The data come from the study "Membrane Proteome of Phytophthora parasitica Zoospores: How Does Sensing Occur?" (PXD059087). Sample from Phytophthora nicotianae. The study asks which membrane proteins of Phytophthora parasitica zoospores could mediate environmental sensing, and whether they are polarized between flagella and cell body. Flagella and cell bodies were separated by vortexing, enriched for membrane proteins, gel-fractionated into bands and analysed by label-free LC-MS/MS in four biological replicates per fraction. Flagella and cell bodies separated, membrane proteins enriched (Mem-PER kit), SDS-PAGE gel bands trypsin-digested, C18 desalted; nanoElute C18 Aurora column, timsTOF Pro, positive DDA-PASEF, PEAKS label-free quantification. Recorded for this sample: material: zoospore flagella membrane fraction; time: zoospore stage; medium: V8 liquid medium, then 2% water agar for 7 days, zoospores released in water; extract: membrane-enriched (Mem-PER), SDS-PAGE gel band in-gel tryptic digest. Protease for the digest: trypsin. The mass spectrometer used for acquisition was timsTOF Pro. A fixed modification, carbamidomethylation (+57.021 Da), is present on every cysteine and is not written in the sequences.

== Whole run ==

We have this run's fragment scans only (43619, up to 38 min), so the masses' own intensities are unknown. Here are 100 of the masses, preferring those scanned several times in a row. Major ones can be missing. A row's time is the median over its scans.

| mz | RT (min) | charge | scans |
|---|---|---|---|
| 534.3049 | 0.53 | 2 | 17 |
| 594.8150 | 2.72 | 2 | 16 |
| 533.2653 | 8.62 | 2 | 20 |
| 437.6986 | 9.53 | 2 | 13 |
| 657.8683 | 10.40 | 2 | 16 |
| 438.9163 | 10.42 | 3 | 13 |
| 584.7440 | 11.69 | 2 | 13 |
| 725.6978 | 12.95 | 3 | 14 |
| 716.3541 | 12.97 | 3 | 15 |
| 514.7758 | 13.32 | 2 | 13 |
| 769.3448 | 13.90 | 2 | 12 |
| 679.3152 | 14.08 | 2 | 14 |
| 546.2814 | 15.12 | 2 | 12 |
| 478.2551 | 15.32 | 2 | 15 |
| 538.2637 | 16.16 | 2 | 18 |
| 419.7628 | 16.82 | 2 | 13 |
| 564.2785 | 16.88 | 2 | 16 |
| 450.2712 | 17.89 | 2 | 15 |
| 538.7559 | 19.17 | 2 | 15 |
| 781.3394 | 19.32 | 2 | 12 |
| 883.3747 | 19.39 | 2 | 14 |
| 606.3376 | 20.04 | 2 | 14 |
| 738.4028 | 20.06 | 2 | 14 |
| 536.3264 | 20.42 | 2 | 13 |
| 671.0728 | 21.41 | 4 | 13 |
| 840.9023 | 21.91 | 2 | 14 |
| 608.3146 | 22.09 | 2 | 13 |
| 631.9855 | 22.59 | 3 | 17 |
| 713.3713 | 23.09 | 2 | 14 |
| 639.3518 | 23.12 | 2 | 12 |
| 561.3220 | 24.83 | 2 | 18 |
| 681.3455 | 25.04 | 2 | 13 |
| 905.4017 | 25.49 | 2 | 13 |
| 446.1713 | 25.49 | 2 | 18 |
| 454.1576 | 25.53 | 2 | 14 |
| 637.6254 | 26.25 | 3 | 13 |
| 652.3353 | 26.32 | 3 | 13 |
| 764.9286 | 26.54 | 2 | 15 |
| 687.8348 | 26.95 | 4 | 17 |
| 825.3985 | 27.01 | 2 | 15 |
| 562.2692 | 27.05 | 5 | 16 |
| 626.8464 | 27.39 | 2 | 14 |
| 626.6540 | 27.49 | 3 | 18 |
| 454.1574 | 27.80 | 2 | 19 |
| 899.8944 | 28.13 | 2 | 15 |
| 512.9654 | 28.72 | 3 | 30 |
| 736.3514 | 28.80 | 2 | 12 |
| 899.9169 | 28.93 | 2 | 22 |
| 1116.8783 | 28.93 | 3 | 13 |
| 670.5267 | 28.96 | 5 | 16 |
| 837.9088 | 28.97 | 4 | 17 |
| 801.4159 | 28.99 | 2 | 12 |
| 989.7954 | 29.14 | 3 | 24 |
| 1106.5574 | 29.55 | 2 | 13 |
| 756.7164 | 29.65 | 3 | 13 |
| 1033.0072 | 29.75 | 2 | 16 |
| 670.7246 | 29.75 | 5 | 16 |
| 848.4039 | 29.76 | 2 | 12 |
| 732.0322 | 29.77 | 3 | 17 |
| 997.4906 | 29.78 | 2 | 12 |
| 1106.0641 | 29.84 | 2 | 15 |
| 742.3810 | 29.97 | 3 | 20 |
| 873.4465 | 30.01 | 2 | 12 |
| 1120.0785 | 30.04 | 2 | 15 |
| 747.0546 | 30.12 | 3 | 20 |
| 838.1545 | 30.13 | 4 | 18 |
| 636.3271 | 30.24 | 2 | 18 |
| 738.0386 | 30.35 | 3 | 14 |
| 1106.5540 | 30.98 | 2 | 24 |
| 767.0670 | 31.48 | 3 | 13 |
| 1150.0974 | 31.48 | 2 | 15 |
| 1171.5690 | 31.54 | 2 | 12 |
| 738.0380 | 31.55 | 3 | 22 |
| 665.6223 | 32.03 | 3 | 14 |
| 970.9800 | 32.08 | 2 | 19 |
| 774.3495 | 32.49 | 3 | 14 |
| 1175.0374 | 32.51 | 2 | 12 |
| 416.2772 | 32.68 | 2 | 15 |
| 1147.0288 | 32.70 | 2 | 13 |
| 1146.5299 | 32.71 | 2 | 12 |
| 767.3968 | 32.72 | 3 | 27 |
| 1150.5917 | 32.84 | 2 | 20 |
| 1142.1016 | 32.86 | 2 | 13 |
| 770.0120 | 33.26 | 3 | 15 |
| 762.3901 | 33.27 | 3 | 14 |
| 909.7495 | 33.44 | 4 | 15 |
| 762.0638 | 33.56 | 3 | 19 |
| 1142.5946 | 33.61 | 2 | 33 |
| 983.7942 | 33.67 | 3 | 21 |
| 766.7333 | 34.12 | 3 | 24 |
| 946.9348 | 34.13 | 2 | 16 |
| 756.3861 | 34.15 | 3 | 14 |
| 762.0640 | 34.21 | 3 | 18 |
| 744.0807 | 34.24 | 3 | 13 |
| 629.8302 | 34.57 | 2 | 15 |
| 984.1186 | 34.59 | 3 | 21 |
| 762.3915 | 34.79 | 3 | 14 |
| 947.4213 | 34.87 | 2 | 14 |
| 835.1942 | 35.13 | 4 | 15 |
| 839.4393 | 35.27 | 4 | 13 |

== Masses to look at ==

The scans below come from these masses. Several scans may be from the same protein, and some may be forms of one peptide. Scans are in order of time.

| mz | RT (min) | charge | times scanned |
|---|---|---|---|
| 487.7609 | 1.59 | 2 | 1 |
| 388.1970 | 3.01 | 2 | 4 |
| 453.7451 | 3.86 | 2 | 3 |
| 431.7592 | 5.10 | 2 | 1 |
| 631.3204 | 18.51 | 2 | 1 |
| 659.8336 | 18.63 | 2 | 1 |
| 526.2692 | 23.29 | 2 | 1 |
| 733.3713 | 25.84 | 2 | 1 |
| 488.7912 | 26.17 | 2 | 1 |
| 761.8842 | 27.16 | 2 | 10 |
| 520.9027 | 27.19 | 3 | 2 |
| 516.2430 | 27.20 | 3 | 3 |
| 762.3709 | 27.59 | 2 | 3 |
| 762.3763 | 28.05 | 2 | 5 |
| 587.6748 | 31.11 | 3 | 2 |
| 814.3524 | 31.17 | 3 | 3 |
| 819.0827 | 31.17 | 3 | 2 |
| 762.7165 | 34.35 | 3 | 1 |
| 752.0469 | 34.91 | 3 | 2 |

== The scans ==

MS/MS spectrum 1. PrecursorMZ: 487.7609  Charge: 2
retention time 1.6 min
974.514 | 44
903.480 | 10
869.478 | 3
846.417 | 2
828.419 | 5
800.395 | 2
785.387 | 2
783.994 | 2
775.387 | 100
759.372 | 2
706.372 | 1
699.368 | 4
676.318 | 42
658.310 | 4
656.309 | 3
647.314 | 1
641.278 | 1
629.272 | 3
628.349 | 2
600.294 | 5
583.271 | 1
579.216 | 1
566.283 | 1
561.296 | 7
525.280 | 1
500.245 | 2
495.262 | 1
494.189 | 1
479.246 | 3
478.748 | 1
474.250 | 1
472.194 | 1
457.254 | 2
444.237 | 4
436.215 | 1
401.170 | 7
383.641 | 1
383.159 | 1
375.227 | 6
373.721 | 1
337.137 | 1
Candidate sequences:
1. AKVDADVEK (0.99)
Fragment assignments: 775.39 = y7, 974.51 = precursor, 676.32 = y6, 903.48 = y8, 401.17 = int(VDAD), 561.30 = y5, 375.23 = y3, 828.42 = b8, 600.29 = b6, 699.37 = b7, 658.31 = y6-H2O, 479.25 = precursor-NH3++, 583.27 = b6-NH3, 478.75 = precursor-H2O++

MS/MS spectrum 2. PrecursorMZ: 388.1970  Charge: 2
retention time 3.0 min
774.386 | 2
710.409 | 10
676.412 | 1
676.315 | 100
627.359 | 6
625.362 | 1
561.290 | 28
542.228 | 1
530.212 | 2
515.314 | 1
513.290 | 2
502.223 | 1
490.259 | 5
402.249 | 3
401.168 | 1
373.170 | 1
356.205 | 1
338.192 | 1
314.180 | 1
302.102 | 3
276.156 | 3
Compared with scan 1, this peptide measures about 199.13 Da lighter. Recurring here: that scan's y5 and y6. Shifted by that mass: that scan's b6 to 401.17 (b4 here).
Candidate sequences:
1. VDADVEK (0.99)
Fragment assignments: 676.32 = y6, 561.29 = y5, 276.16 = y2, 302.10 = int(DAD), 373.17 = a4, 401.17 = b4

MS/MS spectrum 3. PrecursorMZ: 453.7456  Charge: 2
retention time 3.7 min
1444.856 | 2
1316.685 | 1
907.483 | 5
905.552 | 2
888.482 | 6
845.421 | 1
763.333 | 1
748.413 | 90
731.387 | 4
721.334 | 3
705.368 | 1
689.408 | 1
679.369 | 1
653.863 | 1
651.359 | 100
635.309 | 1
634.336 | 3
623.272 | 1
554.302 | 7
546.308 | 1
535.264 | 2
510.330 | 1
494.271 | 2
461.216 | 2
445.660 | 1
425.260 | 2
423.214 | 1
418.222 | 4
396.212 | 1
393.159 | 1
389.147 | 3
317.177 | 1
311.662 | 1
Candidate sequences:
1. ASPPEHLR (0.99)
Fragment assignments: 651.36 = y5, 748.41 = y6, 554.30 = y4, 418.22 = y7++, 731.39 = y6-NH3, 634.34 = y5-NH3, 425.26 = y3, 317.18 = y5-H2O++

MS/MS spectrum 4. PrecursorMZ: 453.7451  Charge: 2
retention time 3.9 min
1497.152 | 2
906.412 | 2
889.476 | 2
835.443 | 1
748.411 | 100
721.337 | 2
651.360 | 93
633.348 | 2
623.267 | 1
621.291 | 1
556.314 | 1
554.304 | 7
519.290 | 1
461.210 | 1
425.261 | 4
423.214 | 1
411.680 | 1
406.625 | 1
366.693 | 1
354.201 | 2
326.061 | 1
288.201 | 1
Same precursor as scan 3 and at about the same time. Recurring here: scan 3's y3, y4, y5 and y6.
Candidate sequences:
1. ASPPEHLR (0.99)
Fragment assignments: 748.41 = y6, 651.36 = y5, 554.30 = y4, 425.26 = y3, 633.35 = y5-H2O, 835.44 = y7, 366.69 = b7++, 288.20 = y2

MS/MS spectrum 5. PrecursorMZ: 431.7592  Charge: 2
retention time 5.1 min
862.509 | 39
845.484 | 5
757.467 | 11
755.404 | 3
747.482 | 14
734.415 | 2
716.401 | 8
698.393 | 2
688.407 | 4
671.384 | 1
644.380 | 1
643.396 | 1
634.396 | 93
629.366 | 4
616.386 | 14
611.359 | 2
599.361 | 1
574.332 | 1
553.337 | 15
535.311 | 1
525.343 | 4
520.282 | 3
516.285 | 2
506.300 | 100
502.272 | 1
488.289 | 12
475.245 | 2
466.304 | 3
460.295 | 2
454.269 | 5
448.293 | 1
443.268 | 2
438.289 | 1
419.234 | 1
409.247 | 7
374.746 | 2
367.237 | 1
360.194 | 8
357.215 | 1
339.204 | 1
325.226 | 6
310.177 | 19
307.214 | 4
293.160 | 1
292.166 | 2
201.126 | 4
Candidate sequences:
1. DIKPVYK (0.99)
Fragment assignments: 506.30 = y4, 634.40 = y5, 862.51 = precursor, 310.18 = y2, 553.34 = b5, 747.48 = y6, 488.29 = y4-H2O, 716.40 = b6, 360.19 = int(PVY), 409.25 = y3, 325.23 = int(KPV), 454.27 = b4, 525.34 = a5, 688.41 = a6, 201.13 = a2, 292.17 = y2-H2O, 698.39 = b6-H2O, 357.22 = b3, 339.20 = b3-H2O

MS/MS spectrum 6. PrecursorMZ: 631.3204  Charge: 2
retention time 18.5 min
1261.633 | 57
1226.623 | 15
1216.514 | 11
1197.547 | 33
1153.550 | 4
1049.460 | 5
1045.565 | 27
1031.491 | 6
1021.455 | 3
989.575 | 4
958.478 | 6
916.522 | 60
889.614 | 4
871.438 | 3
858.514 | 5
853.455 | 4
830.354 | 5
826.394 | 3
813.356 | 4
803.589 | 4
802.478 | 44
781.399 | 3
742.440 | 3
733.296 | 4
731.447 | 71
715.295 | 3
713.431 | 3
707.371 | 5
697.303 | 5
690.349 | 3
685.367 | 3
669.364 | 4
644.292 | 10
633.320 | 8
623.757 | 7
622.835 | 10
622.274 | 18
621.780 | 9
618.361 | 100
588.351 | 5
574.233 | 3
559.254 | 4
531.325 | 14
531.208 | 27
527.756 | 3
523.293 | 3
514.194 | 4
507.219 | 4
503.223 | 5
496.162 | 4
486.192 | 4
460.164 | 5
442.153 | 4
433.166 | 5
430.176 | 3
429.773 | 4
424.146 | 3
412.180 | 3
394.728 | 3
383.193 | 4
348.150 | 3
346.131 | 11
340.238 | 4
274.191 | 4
Candidate sequences:
1. TDENALSSAVVR (0.99)
Fragment assignments: 618.36 = y6, 731.45 = y7, 916.52 = y9, 802.48 = y8, 531.21 = b5, 1045.57 = y10, 531.33 = y5, 346.13 = b3, 644.29 = b6, 460.16 = b4, 442.15 = b4-H2O, 274.19 = y2, 713.43 = y7-H2O, 523.29 = y10++

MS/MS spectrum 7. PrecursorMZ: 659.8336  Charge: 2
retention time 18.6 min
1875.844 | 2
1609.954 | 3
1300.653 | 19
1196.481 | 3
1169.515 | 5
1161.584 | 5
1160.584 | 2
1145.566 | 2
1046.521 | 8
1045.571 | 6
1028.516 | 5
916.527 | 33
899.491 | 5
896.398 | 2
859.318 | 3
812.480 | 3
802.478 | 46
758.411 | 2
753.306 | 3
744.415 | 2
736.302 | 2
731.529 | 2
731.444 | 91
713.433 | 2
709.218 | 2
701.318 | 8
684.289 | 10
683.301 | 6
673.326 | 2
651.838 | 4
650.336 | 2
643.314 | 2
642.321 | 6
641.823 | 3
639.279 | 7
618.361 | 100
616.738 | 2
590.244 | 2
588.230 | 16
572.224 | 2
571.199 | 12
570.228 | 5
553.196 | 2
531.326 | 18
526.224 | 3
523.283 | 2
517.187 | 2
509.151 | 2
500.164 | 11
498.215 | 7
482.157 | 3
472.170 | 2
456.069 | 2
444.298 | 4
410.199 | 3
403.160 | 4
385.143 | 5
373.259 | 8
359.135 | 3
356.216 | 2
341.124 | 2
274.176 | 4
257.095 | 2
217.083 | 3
Relative to scan 6, this peptide measures about 57.03 Da heavier. The peaks in common include scan 6's y5, y6, y7, y8, y9, y10 and y10++. Moved by the same mass: that scan's b4 to 517.19 (b5 here), b5 to 588.23 (b6 here), b6 to 701.32 (b7 here).
Candidate sequences:
1. GTDENALSSAVVR (0.99)
Fragment assignments: 618.36 = y6, 731.44 = y7, 802.48 = y8, 916.53 = y9, 531.33 = y5, 588.23 = b6, 571.20 = b6-NH3, 500.16 = b5-NH3, 684.29 = b7-NH3, 701.32 = b7, 373.26 = y3, 1045.57 = y10, 683.30 = b7-H2O, 899.49 = y9-NH3, 385.14 = b4-H2O, 570.23 = b6-H2O, 444.30 = y4, 217.08 = int(TD), 517.19 = b5, 713.43 = y7-H2O, 1160.58 = y11, 523.28 = y10++

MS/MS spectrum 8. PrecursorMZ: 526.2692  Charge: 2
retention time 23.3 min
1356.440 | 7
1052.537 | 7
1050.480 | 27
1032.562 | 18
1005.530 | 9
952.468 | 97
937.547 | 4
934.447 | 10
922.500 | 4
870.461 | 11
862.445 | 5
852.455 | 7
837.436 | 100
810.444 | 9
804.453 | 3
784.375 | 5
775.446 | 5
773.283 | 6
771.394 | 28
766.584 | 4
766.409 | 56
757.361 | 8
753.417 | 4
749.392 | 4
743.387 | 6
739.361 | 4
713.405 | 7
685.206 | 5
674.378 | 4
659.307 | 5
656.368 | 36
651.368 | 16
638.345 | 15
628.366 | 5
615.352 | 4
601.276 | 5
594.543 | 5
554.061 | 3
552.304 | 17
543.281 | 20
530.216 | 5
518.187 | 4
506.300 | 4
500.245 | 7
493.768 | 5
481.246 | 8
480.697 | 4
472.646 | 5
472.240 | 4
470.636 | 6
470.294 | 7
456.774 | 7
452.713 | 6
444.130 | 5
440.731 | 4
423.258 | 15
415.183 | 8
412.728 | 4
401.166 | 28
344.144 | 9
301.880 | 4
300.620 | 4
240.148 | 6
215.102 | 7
Against scan 2, this peptide measures about 276.14 Da heavier. Shared peaks include that scan's b4. Moved by the same mass: that scan's y2 to 552.30 (y4 here), y5 to 837.44 (y7 here), y6 to 952.47 (y8 here).
Candidate sequences:
1. VDADVEKLY (0.99)
Fragment assignments: 837.44 = y7, 952.47 = y8, 766.41 = y6, 401.17 = b4, 552.30 = y4, 651.37 = y5, 423.26 = y3, 870.46 = b8, 934.45 = y8-H2O, 344.14 = int(DVE), 415.18 = int(ADVE), 757.36 = b7, 470.29 = int(VEKL), 852.46 = b8-H2O, 500.25 = b5, 215.10 = b2, 472.24 = a5, 739.36 = b7-H2O

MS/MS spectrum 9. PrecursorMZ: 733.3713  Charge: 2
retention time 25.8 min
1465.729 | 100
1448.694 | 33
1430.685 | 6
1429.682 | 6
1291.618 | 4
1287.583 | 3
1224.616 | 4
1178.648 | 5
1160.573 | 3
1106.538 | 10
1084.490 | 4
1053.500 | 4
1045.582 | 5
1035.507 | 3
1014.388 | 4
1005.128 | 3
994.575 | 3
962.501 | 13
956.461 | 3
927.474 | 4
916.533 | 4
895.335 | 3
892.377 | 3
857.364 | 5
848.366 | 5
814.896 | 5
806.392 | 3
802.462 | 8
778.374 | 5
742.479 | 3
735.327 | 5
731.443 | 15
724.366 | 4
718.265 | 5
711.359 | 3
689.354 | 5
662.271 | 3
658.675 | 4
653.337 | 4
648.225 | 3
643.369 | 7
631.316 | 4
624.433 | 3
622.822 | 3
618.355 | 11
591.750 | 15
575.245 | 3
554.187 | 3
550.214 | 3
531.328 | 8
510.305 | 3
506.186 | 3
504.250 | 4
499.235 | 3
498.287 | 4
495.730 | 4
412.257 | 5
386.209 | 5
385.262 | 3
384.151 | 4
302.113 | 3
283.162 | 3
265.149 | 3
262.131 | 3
Relative to scan 7, this peptide measures about 147.08 Da heavier. The peaks in common include that scan's y5, y6, y7, y9, y10 and y11.
Candidate sequences:
1. FGTDENALSSAVVR (0.99)
Fragment assignments: 1465.73 = precursor, 731.44 = y7, 618.36 = y6, 531.33 = y5, 718.27 = b7-NH3, 1045.58 = y10, 848.37 = b8, 916.53 = y9, 724.37 = precursor-H2O++, 1291.62 = b13, 631.32 = y12++, 550.21 = b5, 1160.57 = y11

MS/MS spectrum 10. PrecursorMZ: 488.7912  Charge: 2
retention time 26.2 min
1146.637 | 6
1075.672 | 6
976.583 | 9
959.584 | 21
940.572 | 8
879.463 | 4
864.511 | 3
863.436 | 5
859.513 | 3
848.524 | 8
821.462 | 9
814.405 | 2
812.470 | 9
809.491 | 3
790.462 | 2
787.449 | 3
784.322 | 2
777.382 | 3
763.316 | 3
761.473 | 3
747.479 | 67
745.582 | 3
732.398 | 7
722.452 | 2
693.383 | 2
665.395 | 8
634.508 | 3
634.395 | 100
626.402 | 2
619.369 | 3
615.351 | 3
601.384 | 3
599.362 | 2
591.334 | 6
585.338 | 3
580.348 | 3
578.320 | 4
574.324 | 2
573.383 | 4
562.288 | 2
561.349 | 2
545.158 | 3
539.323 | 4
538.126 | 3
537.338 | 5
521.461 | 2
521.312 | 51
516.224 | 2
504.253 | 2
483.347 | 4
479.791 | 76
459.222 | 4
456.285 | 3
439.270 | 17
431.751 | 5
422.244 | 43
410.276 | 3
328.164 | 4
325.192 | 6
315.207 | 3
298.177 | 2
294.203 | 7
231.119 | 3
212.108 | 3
Candidate sequences:
1. QTILVAGFK (0.90)
Fragment assignments: 634.40 = y6, 479.79 = precursor-H2O++, 747.48 = y7, 521.31 = y5, 422.24 = y4, 812.47 = b8-H2O, 976.58 = precursor, 665.40 = b7-H2O, 848.52 = y8, 325.19 = b3-H2O, 537.34 = b5-H2O, 212.11 = b2-H2O, 315.21 = a3, 456.29 = b4

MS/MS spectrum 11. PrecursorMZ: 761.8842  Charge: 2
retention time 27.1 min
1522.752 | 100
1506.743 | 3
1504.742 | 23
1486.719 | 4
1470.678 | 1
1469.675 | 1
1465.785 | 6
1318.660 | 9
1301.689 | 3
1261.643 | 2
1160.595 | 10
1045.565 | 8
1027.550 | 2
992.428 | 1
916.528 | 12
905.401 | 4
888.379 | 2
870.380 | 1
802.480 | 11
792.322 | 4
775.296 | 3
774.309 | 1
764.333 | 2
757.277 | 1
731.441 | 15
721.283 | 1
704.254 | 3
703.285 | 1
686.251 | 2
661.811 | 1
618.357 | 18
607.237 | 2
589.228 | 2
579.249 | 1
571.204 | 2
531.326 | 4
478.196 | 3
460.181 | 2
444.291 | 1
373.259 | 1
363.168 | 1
Against scan 9, this peptide measures about 57.03 Da heavier. Recurring here: scan 9's y5, y6, y7, y9, y10 and y11. Shifted by that mass: that scan's b5 to 607.24 (b6 here), b8 to 905.40 (b9 here).
Candidate sequences:
1. GFGTDENALSSAVVR (0.99)
Fragment assignments: 1522.75 = precursor, 618.36 = y6, 731.44 = y7, 916.53 = y9, 802.48 = y8, 1160.60 = y11, 1318.66 = y13, 1045.57 = y10, 905.40 = b9, 792.32 = b8, 531.33 = y5, 775.30 = b8-NH3, 478.20 = b5, 704.25 = b7-NH3, 1261.64 = y12, 888.38 = b9-NH3, 607.24 = b6, 589.23 = b6-H2O, 1027.55 = y10-H2O, 460.18 = b5-H2O, 721.28 = b7, 992.43 = b10, 444.29 = y4, 774.31 = b8-H2O, 363.17 = b4, 373.26 = y3

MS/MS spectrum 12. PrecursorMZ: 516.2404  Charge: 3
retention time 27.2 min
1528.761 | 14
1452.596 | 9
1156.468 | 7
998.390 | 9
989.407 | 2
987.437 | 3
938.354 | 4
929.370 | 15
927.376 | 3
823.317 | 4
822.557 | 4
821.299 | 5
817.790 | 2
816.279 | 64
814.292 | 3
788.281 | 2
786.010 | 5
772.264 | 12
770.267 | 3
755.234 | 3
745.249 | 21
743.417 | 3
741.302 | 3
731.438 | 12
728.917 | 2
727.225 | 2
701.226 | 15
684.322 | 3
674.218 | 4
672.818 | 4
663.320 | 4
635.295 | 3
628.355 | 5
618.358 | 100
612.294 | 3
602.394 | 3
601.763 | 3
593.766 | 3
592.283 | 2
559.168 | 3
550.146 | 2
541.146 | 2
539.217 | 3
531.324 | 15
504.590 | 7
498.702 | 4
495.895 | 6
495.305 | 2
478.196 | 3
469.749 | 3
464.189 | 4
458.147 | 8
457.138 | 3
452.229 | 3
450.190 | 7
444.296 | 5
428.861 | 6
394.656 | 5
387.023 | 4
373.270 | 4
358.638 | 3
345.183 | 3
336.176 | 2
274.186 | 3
Compared with scan 11, this peptide measures about 23.95 Da heavier. The peaks in common include scan 11's b5, y4, y5, y6 and y7. Shifted by that mass: that scan's b8 to 816.28.
Candidate sequences:
1. GFGTDENALSSAVVR with an aluminium ion in place of three protons (+23.958 Da); the site is not settled (0.90)
Fragment assignments: 618.36 = y6, 816.28 = b8, 745.25 = b7, 929.37 = b9, 531.32 = y5, 731.44 = y7, 998.39 = b10-H2O, 1156.47 = b12-H2O, 444.30 = y4, 478.20 = b5, 274.19 = y2, 788.28 = a8, 727.23 = b7-H2O

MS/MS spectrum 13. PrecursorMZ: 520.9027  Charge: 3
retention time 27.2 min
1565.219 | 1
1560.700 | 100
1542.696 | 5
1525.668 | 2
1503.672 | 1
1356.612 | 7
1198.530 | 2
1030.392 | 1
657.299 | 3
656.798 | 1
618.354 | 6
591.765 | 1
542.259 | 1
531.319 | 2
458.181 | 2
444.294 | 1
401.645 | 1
Relative to scan 11, this peptide measures about 37.93 Da heavier. Recurring here: scan 11's y4, y5 and y6. Moved by the same mass: that scan's y11 to 1198.53, y13 to 1356.61.
Candidate sequences:
1. GFGTDENALSSAVVR, carrying a calcium ion in place of two protons (+37.947 Da) at an undetermined site (0.90)
Fragment assignments: 1560.70 = precursor, 1356.61 = y13, 618.35 = y6, 531.32 = y5, 1198.53 = y11, 542.26 = y10++, 1030.39 = b10, 444.29 = y4, 1503.67 = y14

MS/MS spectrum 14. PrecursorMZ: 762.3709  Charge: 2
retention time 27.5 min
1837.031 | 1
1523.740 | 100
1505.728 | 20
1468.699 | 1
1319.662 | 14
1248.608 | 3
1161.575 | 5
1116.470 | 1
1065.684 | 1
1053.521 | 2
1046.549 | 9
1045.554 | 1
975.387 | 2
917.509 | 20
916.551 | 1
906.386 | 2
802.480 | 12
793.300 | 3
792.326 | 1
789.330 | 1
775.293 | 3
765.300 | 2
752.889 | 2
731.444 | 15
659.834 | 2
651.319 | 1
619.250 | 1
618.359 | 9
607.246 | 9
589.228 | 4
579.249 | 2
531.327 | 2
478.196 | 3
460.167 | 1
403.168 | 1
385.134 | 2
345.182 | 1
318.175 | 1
Compared with scan 11, the neutral mass is about 0.97 Da heavier. The peaks in common include scan 11's b5, b6, y5, y6, y7 and y8. Shifted by that mass: scan 11's b8 to 793.30, b9 to 906.39, y9 to 917.51, y10 to 1046.55, y11 to 1161.58.
Candidate sequences:
1. GFGTDEN[Deamidated]ALSSAVVR (0.99)
Fragment assignments: 1523.74 = precursor, 917.51 = y9, 731.44 = y7, 1319.66 = y13, 802.48 = y8, 607.25 = b6, 618.36 = y6, 1046.55 = y10, 1161.58 = y11, 589.23 = b6-H2O, 775.29 = b8-H2O, 478.20 = b5, 793.30 = b8, 906.39 = b9, 531.33 = y5, 651.32 = y13-H2O++

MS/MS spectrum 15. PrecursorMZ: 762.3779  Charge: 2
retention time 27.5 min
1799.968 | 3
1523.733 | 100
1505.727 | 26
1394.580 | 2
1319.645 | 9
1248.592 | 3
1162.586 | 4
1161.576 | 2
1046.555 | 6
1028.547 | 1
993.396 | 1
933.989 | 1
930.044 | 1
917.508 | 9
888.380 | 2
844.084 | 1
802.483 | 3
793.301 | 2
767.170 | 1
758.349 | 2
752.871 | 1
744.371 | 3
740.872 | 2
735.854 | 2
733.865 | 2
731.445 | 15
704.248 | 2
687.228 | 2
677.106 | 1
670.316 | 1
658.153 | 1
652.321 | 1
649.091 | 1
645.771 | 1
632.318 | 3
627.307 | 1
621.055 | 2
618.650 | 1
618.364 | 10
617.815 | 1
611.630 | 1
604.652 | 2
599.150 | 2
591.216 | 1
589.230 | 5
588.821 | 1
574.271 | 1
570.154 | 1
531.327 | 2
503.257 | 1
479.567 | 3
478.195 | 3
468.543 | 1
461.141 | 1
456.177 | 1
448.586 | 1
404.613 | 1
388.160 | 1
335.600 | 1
Same precursor as scan 14 and at about the same time. Shared peaks include scan 14's y5, y6, y7, y8, y9, y10, y11 and y13.
Candidate sequences:
1. GFGTDEN[Deamidated]ALSSAVVR (0.99)
Fragment assignments: 1523.73 = precursor, 731.45 = y7, 618.36 = y6, 1319.65 = y13, 917.51 = y9, 1046.56 = y10, 589.23 = b6-H2O, 802.48 = y8, 478.20 = b5, 531.33 = y5, 793.30 = b8, 888.38 = b9-H2O, 704.25 = b7-H2O, 733.87 = y14++, 1161.58 = y11, 1028.55 = y10-H2O

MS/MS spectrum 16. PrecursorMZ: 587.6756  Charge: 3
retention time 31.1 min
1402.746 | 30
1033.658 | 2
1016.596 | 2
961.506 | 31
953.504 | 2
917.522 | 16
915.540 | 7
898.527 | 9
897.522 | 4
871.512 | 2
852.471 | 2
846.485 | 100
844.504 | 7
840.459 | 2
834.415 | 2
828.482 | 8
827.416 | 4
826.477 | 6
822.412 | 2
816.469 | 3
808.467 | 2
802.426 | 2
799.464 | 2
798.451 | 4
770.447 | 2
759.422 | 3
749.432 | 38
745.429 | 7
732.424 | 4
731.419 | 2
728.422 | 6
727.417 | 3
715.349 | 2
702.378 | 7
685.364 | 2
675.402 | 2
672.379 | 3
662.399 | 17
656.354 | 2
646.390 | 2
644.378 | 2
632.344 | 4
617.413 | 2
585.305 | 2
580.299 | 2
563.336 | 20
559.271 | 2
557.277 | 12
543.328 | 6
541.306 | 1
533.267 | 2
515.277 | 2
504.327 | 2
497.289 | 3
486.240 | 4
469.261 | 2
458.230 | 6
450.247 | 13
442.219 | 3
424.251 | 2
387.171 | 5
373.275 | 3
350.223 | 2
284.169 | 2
Candidate sequences: not identified

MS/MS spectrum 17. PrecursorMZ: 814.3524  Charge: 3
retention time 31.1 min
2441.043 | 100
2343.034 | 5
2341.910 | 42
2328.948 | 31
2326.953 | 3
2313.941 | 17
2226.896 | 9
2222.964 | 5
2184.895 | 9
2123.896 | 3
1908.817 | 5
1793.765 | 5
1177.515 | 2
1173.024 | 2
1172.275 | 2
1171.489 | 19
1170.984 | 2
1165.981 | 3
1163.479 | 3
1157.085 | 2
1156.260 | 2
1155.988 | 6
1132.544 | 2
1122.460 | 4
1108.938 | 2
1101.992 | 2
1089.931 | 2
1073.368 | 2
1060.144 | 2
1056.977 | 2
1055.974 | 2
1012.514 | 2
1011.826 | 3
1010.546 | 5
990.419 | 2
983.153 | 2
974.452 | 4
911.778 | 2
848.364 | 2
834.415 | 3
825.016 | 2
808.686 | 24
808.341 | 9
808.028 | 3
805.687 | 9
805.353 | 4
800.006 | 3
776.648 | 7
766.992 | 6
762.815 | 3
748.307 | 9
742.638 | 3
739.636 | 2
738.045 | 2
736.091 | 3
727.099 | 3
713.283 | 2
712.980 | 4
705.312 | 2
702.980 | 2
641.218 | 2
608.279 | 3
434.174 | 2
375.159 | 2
Candidate sequences: no peptide assigned

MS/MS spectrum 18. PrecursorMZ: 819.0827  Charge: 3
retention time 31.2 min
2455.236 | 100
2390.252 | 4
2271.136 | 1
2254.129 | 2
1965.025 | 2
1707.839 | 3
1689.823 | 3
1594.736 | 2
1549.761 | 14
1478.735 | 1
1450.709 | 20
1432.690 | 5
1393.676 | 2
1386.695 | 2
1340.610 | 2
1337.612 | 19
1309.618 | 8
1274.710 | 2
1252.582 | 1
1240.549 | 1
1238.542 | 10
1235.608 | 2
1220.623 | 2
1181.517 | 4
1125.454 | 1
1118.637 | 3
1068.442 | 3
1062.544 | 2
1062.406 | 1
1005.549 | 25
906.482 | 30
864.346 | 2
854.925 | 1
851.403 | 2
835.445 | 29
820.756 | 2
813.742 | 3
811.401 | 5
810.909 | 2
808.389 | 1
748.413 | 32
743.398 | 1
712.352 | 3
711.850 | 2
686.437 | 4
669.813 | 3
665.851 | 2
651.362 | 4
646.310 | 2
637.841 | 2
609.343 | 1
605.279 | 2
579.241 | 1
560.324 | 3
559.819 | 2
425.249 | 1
Against scan 4, this peptide measures about 1548.75 Da heavier. Recurring here: scan 4's y5, y6 and y7.
Candidate sequences:
1. GKM[Oxidation]GTDEEGFIGVLVASPPEHLR (0.99)
Fragment assignments: 2455.24 = precursor, 748.41 = y6, 906.48 = y8, 835.45 = y7, 1005.55 = y9, 1450.71 = b14, 1337.61 = b13, 1549.76 = b15, 1238.54 = b12, 1309.62 = a13, 1432.69 = b14-H2O, 651.36 = y5, 1181.52 = b11, 560.32 = y10++ isotope, 1118.64 = y10, 1707.84 = b17, 1689.82 = b17-H2O, 1068.44 = b10, 559.82 = y10++, 1274.71 = y12, 1386.70 = b14-CH4SO, 1965.03 = y18, 810.91 = b16++, 864.35 = b8

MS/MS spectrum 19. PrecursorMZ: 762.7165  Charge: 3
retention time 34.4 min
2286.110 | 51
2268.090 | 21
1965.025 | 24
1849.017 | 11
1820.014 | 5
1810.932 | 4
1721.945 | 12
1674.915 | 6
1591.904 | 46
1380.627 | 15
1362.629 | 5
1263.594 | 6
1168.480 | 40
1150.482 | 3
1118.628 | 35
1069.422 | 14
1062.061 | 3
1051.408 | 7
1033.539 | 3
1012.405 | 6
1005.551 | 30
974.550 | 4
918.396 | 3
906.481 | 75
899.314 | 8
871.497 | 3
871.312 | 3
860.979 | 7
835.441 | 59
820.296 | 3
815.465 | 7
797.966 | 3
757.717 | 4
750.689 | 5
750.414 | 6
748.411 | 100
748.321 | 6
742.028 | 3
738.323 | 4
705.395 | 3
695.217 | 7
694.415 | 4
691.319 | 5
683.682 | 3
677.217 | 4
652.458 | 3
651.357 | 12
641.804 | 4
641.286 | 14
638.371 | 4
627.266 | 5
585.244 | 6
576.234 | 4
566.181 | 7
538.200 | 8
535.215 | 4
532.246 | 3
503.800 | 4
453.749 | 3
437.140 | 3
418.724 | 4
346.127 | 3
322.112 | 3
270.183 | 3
Relative to scan 4, this peptide measures about 1379.65 Da heavier. The peaks in common include scan 4's y5, y6 and y7.
Candidate sequences:
1. M[Dioxidation]GTDEEGFIGVLVASPPEHLR (0.90)
Fragment assignments: 748.41 = y6, 906.48 = y8, 835.44 = y7, 2286.11 = precursor, 1591.90 = y15, 1168.48 = b11, 1118.63 = y10, 1005.55 = y9, 1965.03 = y18, 1380.63 = b13, 1069.42 = b10, 651.36 = y5, 899.31 = b8, 860.98 = y16++, 695.22 = b6, 566.18 = b5, 1051.41 = b10-H2O, 1012.41 = b9, 1362.63 = b13-H2O, 694.42 = y13++, 677.22 = b6-H2O, 437.14 = b4, 1033.54 = y19++, 453.75 = y8++, 270.18 = int(IGV), 1062.06 = y20++, 322.11 = b3, 1150.48 = b11-H2O, 346.13 = int(TDE)

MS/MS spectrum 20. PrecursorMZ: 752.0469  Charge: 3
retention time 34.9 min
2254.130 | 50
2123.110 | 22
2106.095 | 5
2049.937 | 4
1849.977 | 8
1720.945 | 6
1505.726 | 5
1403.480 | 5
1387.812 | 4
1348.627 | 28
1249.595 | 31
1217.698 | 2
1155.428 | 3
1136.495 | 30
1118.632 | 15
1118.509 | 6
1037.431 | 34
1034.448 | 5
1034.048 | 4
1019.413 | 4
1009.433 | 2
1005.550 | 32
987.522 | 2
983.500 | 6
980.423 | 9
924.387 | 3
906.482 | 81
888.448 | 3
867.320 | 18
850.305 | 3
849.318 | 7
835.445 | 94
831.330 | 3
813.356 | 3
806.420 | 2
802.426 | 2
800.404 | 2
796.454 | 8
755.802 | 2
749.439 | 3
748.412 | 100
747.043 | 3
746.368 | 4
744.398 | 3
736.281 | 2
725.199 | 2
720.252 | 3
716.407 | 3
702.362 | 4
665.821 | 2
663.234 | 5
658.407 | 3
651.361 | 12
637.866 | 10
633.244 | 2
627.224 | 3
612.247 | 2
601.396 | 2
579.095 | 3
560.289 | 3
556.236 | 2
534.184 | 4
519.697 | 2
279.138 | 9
Compared with scan 19, this peptide measures about 32.01 Da lighter. Recurring here: that scan's y5, y6, y7, y8, y9 and y10. Shifted by that mass: that scan's b5 to 534.18, b8 to 867.32, b10 to 1037.43, b11 to 1136.50.
Candidate sequences:
1. MGTDEEGFIGVLVASPPEHLR (0.99)
Fragment assignments: 748.41 = y6, 835.45 = y7, 906.48 = y8, 2254.13 = precursor, 1037.43 = b10, 1005.55 = y9, 1249.60 = b12, 1136.50 = b11, 867.32 = b8, 1118.63 = y10, 651.36 = y5, 637.87 = y12++, 1849.98 = y17, 796.45 = y15++, 849.32 = b8-H2O, 1720.95 = y16, 663.23 = b6, 534.18 = b5, 1387.81 = y13, 1019.41 = b10-H2O, 746.37 = precursor-NH3+++, 720.25 = b7, 1009.43 = a10, 1217.70 = y11

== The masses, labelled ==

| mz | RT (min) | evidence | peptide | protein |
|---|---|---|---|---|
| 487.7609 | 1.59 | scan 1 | AKVDADVEK | Annexin (Annexin) Family (A0A0W8DM90) |
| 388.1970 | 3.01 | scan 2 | VDADVEK | Annexin (Annexin) Family (A0A0W8DM90) |
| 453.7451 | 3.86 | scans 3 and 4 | ASPPEHLR | Annexin (Annexin) Family (A0A0W8DM90) |
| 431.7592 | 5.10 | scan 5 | DIKPVYK | Annexin (Annexin) Family (A0A0W8DM90) |
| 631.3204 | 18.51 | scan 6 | TDENALSSAVVR | Annexin (Annexin) Family (A0A0W8DM90) |
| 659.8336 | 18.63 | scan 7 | GTDENALSSAVVR | Annexin (Annexin) Family (A0A0W8DM90) |
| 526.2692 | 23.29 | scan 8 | VDADVEKLY | Annexin (Annexin) Family (A0A0W8DM90) |
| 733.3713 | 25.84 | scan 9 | FGTDENALSSAVVR | Annexin (Annexin) Family (A0A0W8DM90) |
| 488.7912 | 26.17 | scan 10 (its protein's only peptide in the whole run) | QTILVAGFK | Uncharacterized protein (W2LHA4) (rests on one peptide) |
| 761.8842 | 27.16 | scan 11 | GFGTDENALSSAVVR | Annexin (Annexin) Family (A0A0W8DM90) |
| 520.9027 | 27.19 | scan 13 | GFGTDENALSSAVVR and a calcium ion in place of two protons (+37.947 Da), position not fixed by the fragments | Annexin (Annexin) Family (A0A0W8DM90) |
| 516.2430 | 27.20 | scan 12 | GFGTDENALSSAVVR, carrying an aluminium ion in place of three protons (+23.958 Da) at an undetermined site | Annexin (Annexin) Family (A0A0W8DM90) |
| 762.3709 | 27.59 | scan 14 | GFGTDEN[Deamidated]ALSSAVVR | Annexin (Annexin) Family (A0A0W8DM90) |
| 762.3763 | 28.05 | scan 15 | GFGTDEN[Deamidated]ALSSAVVR | Annexin (Annexin) Family (A0A0W8DM90) |
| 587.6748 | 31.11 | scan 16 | no label | - |
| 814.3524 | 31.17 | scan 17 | no label | - |
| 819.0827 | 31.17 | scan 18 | GKM[Oxidation]GTDEEGFIGVLVASPPEHLR | Annexin (Annexin) Family (A0A0W8DM90) |
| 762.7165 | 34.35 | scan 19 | M[Dioxidation]GTDEEGFIGVLVASPPEHLR | Annexin (Annexin) Family (A0A0W8DM90) |
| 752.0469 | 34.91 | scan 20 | MGTDEEGFIGVLVASPPEHLR | Annexin (Annexin) Family (A0A0W8DM90) |

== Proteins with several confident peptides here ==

- Scans 1, 2, 3, 4, 5, 6, 7, 8, 9, 11, 12, 13, 14, 15, 18, 19 and 20: 11 peptides of Annexin (Annexin) Family (AM587_10006581, A0A0W8DM90). These scans cover residues 179-189, 194-216, 270-284 and 291-297 of its 328 residues.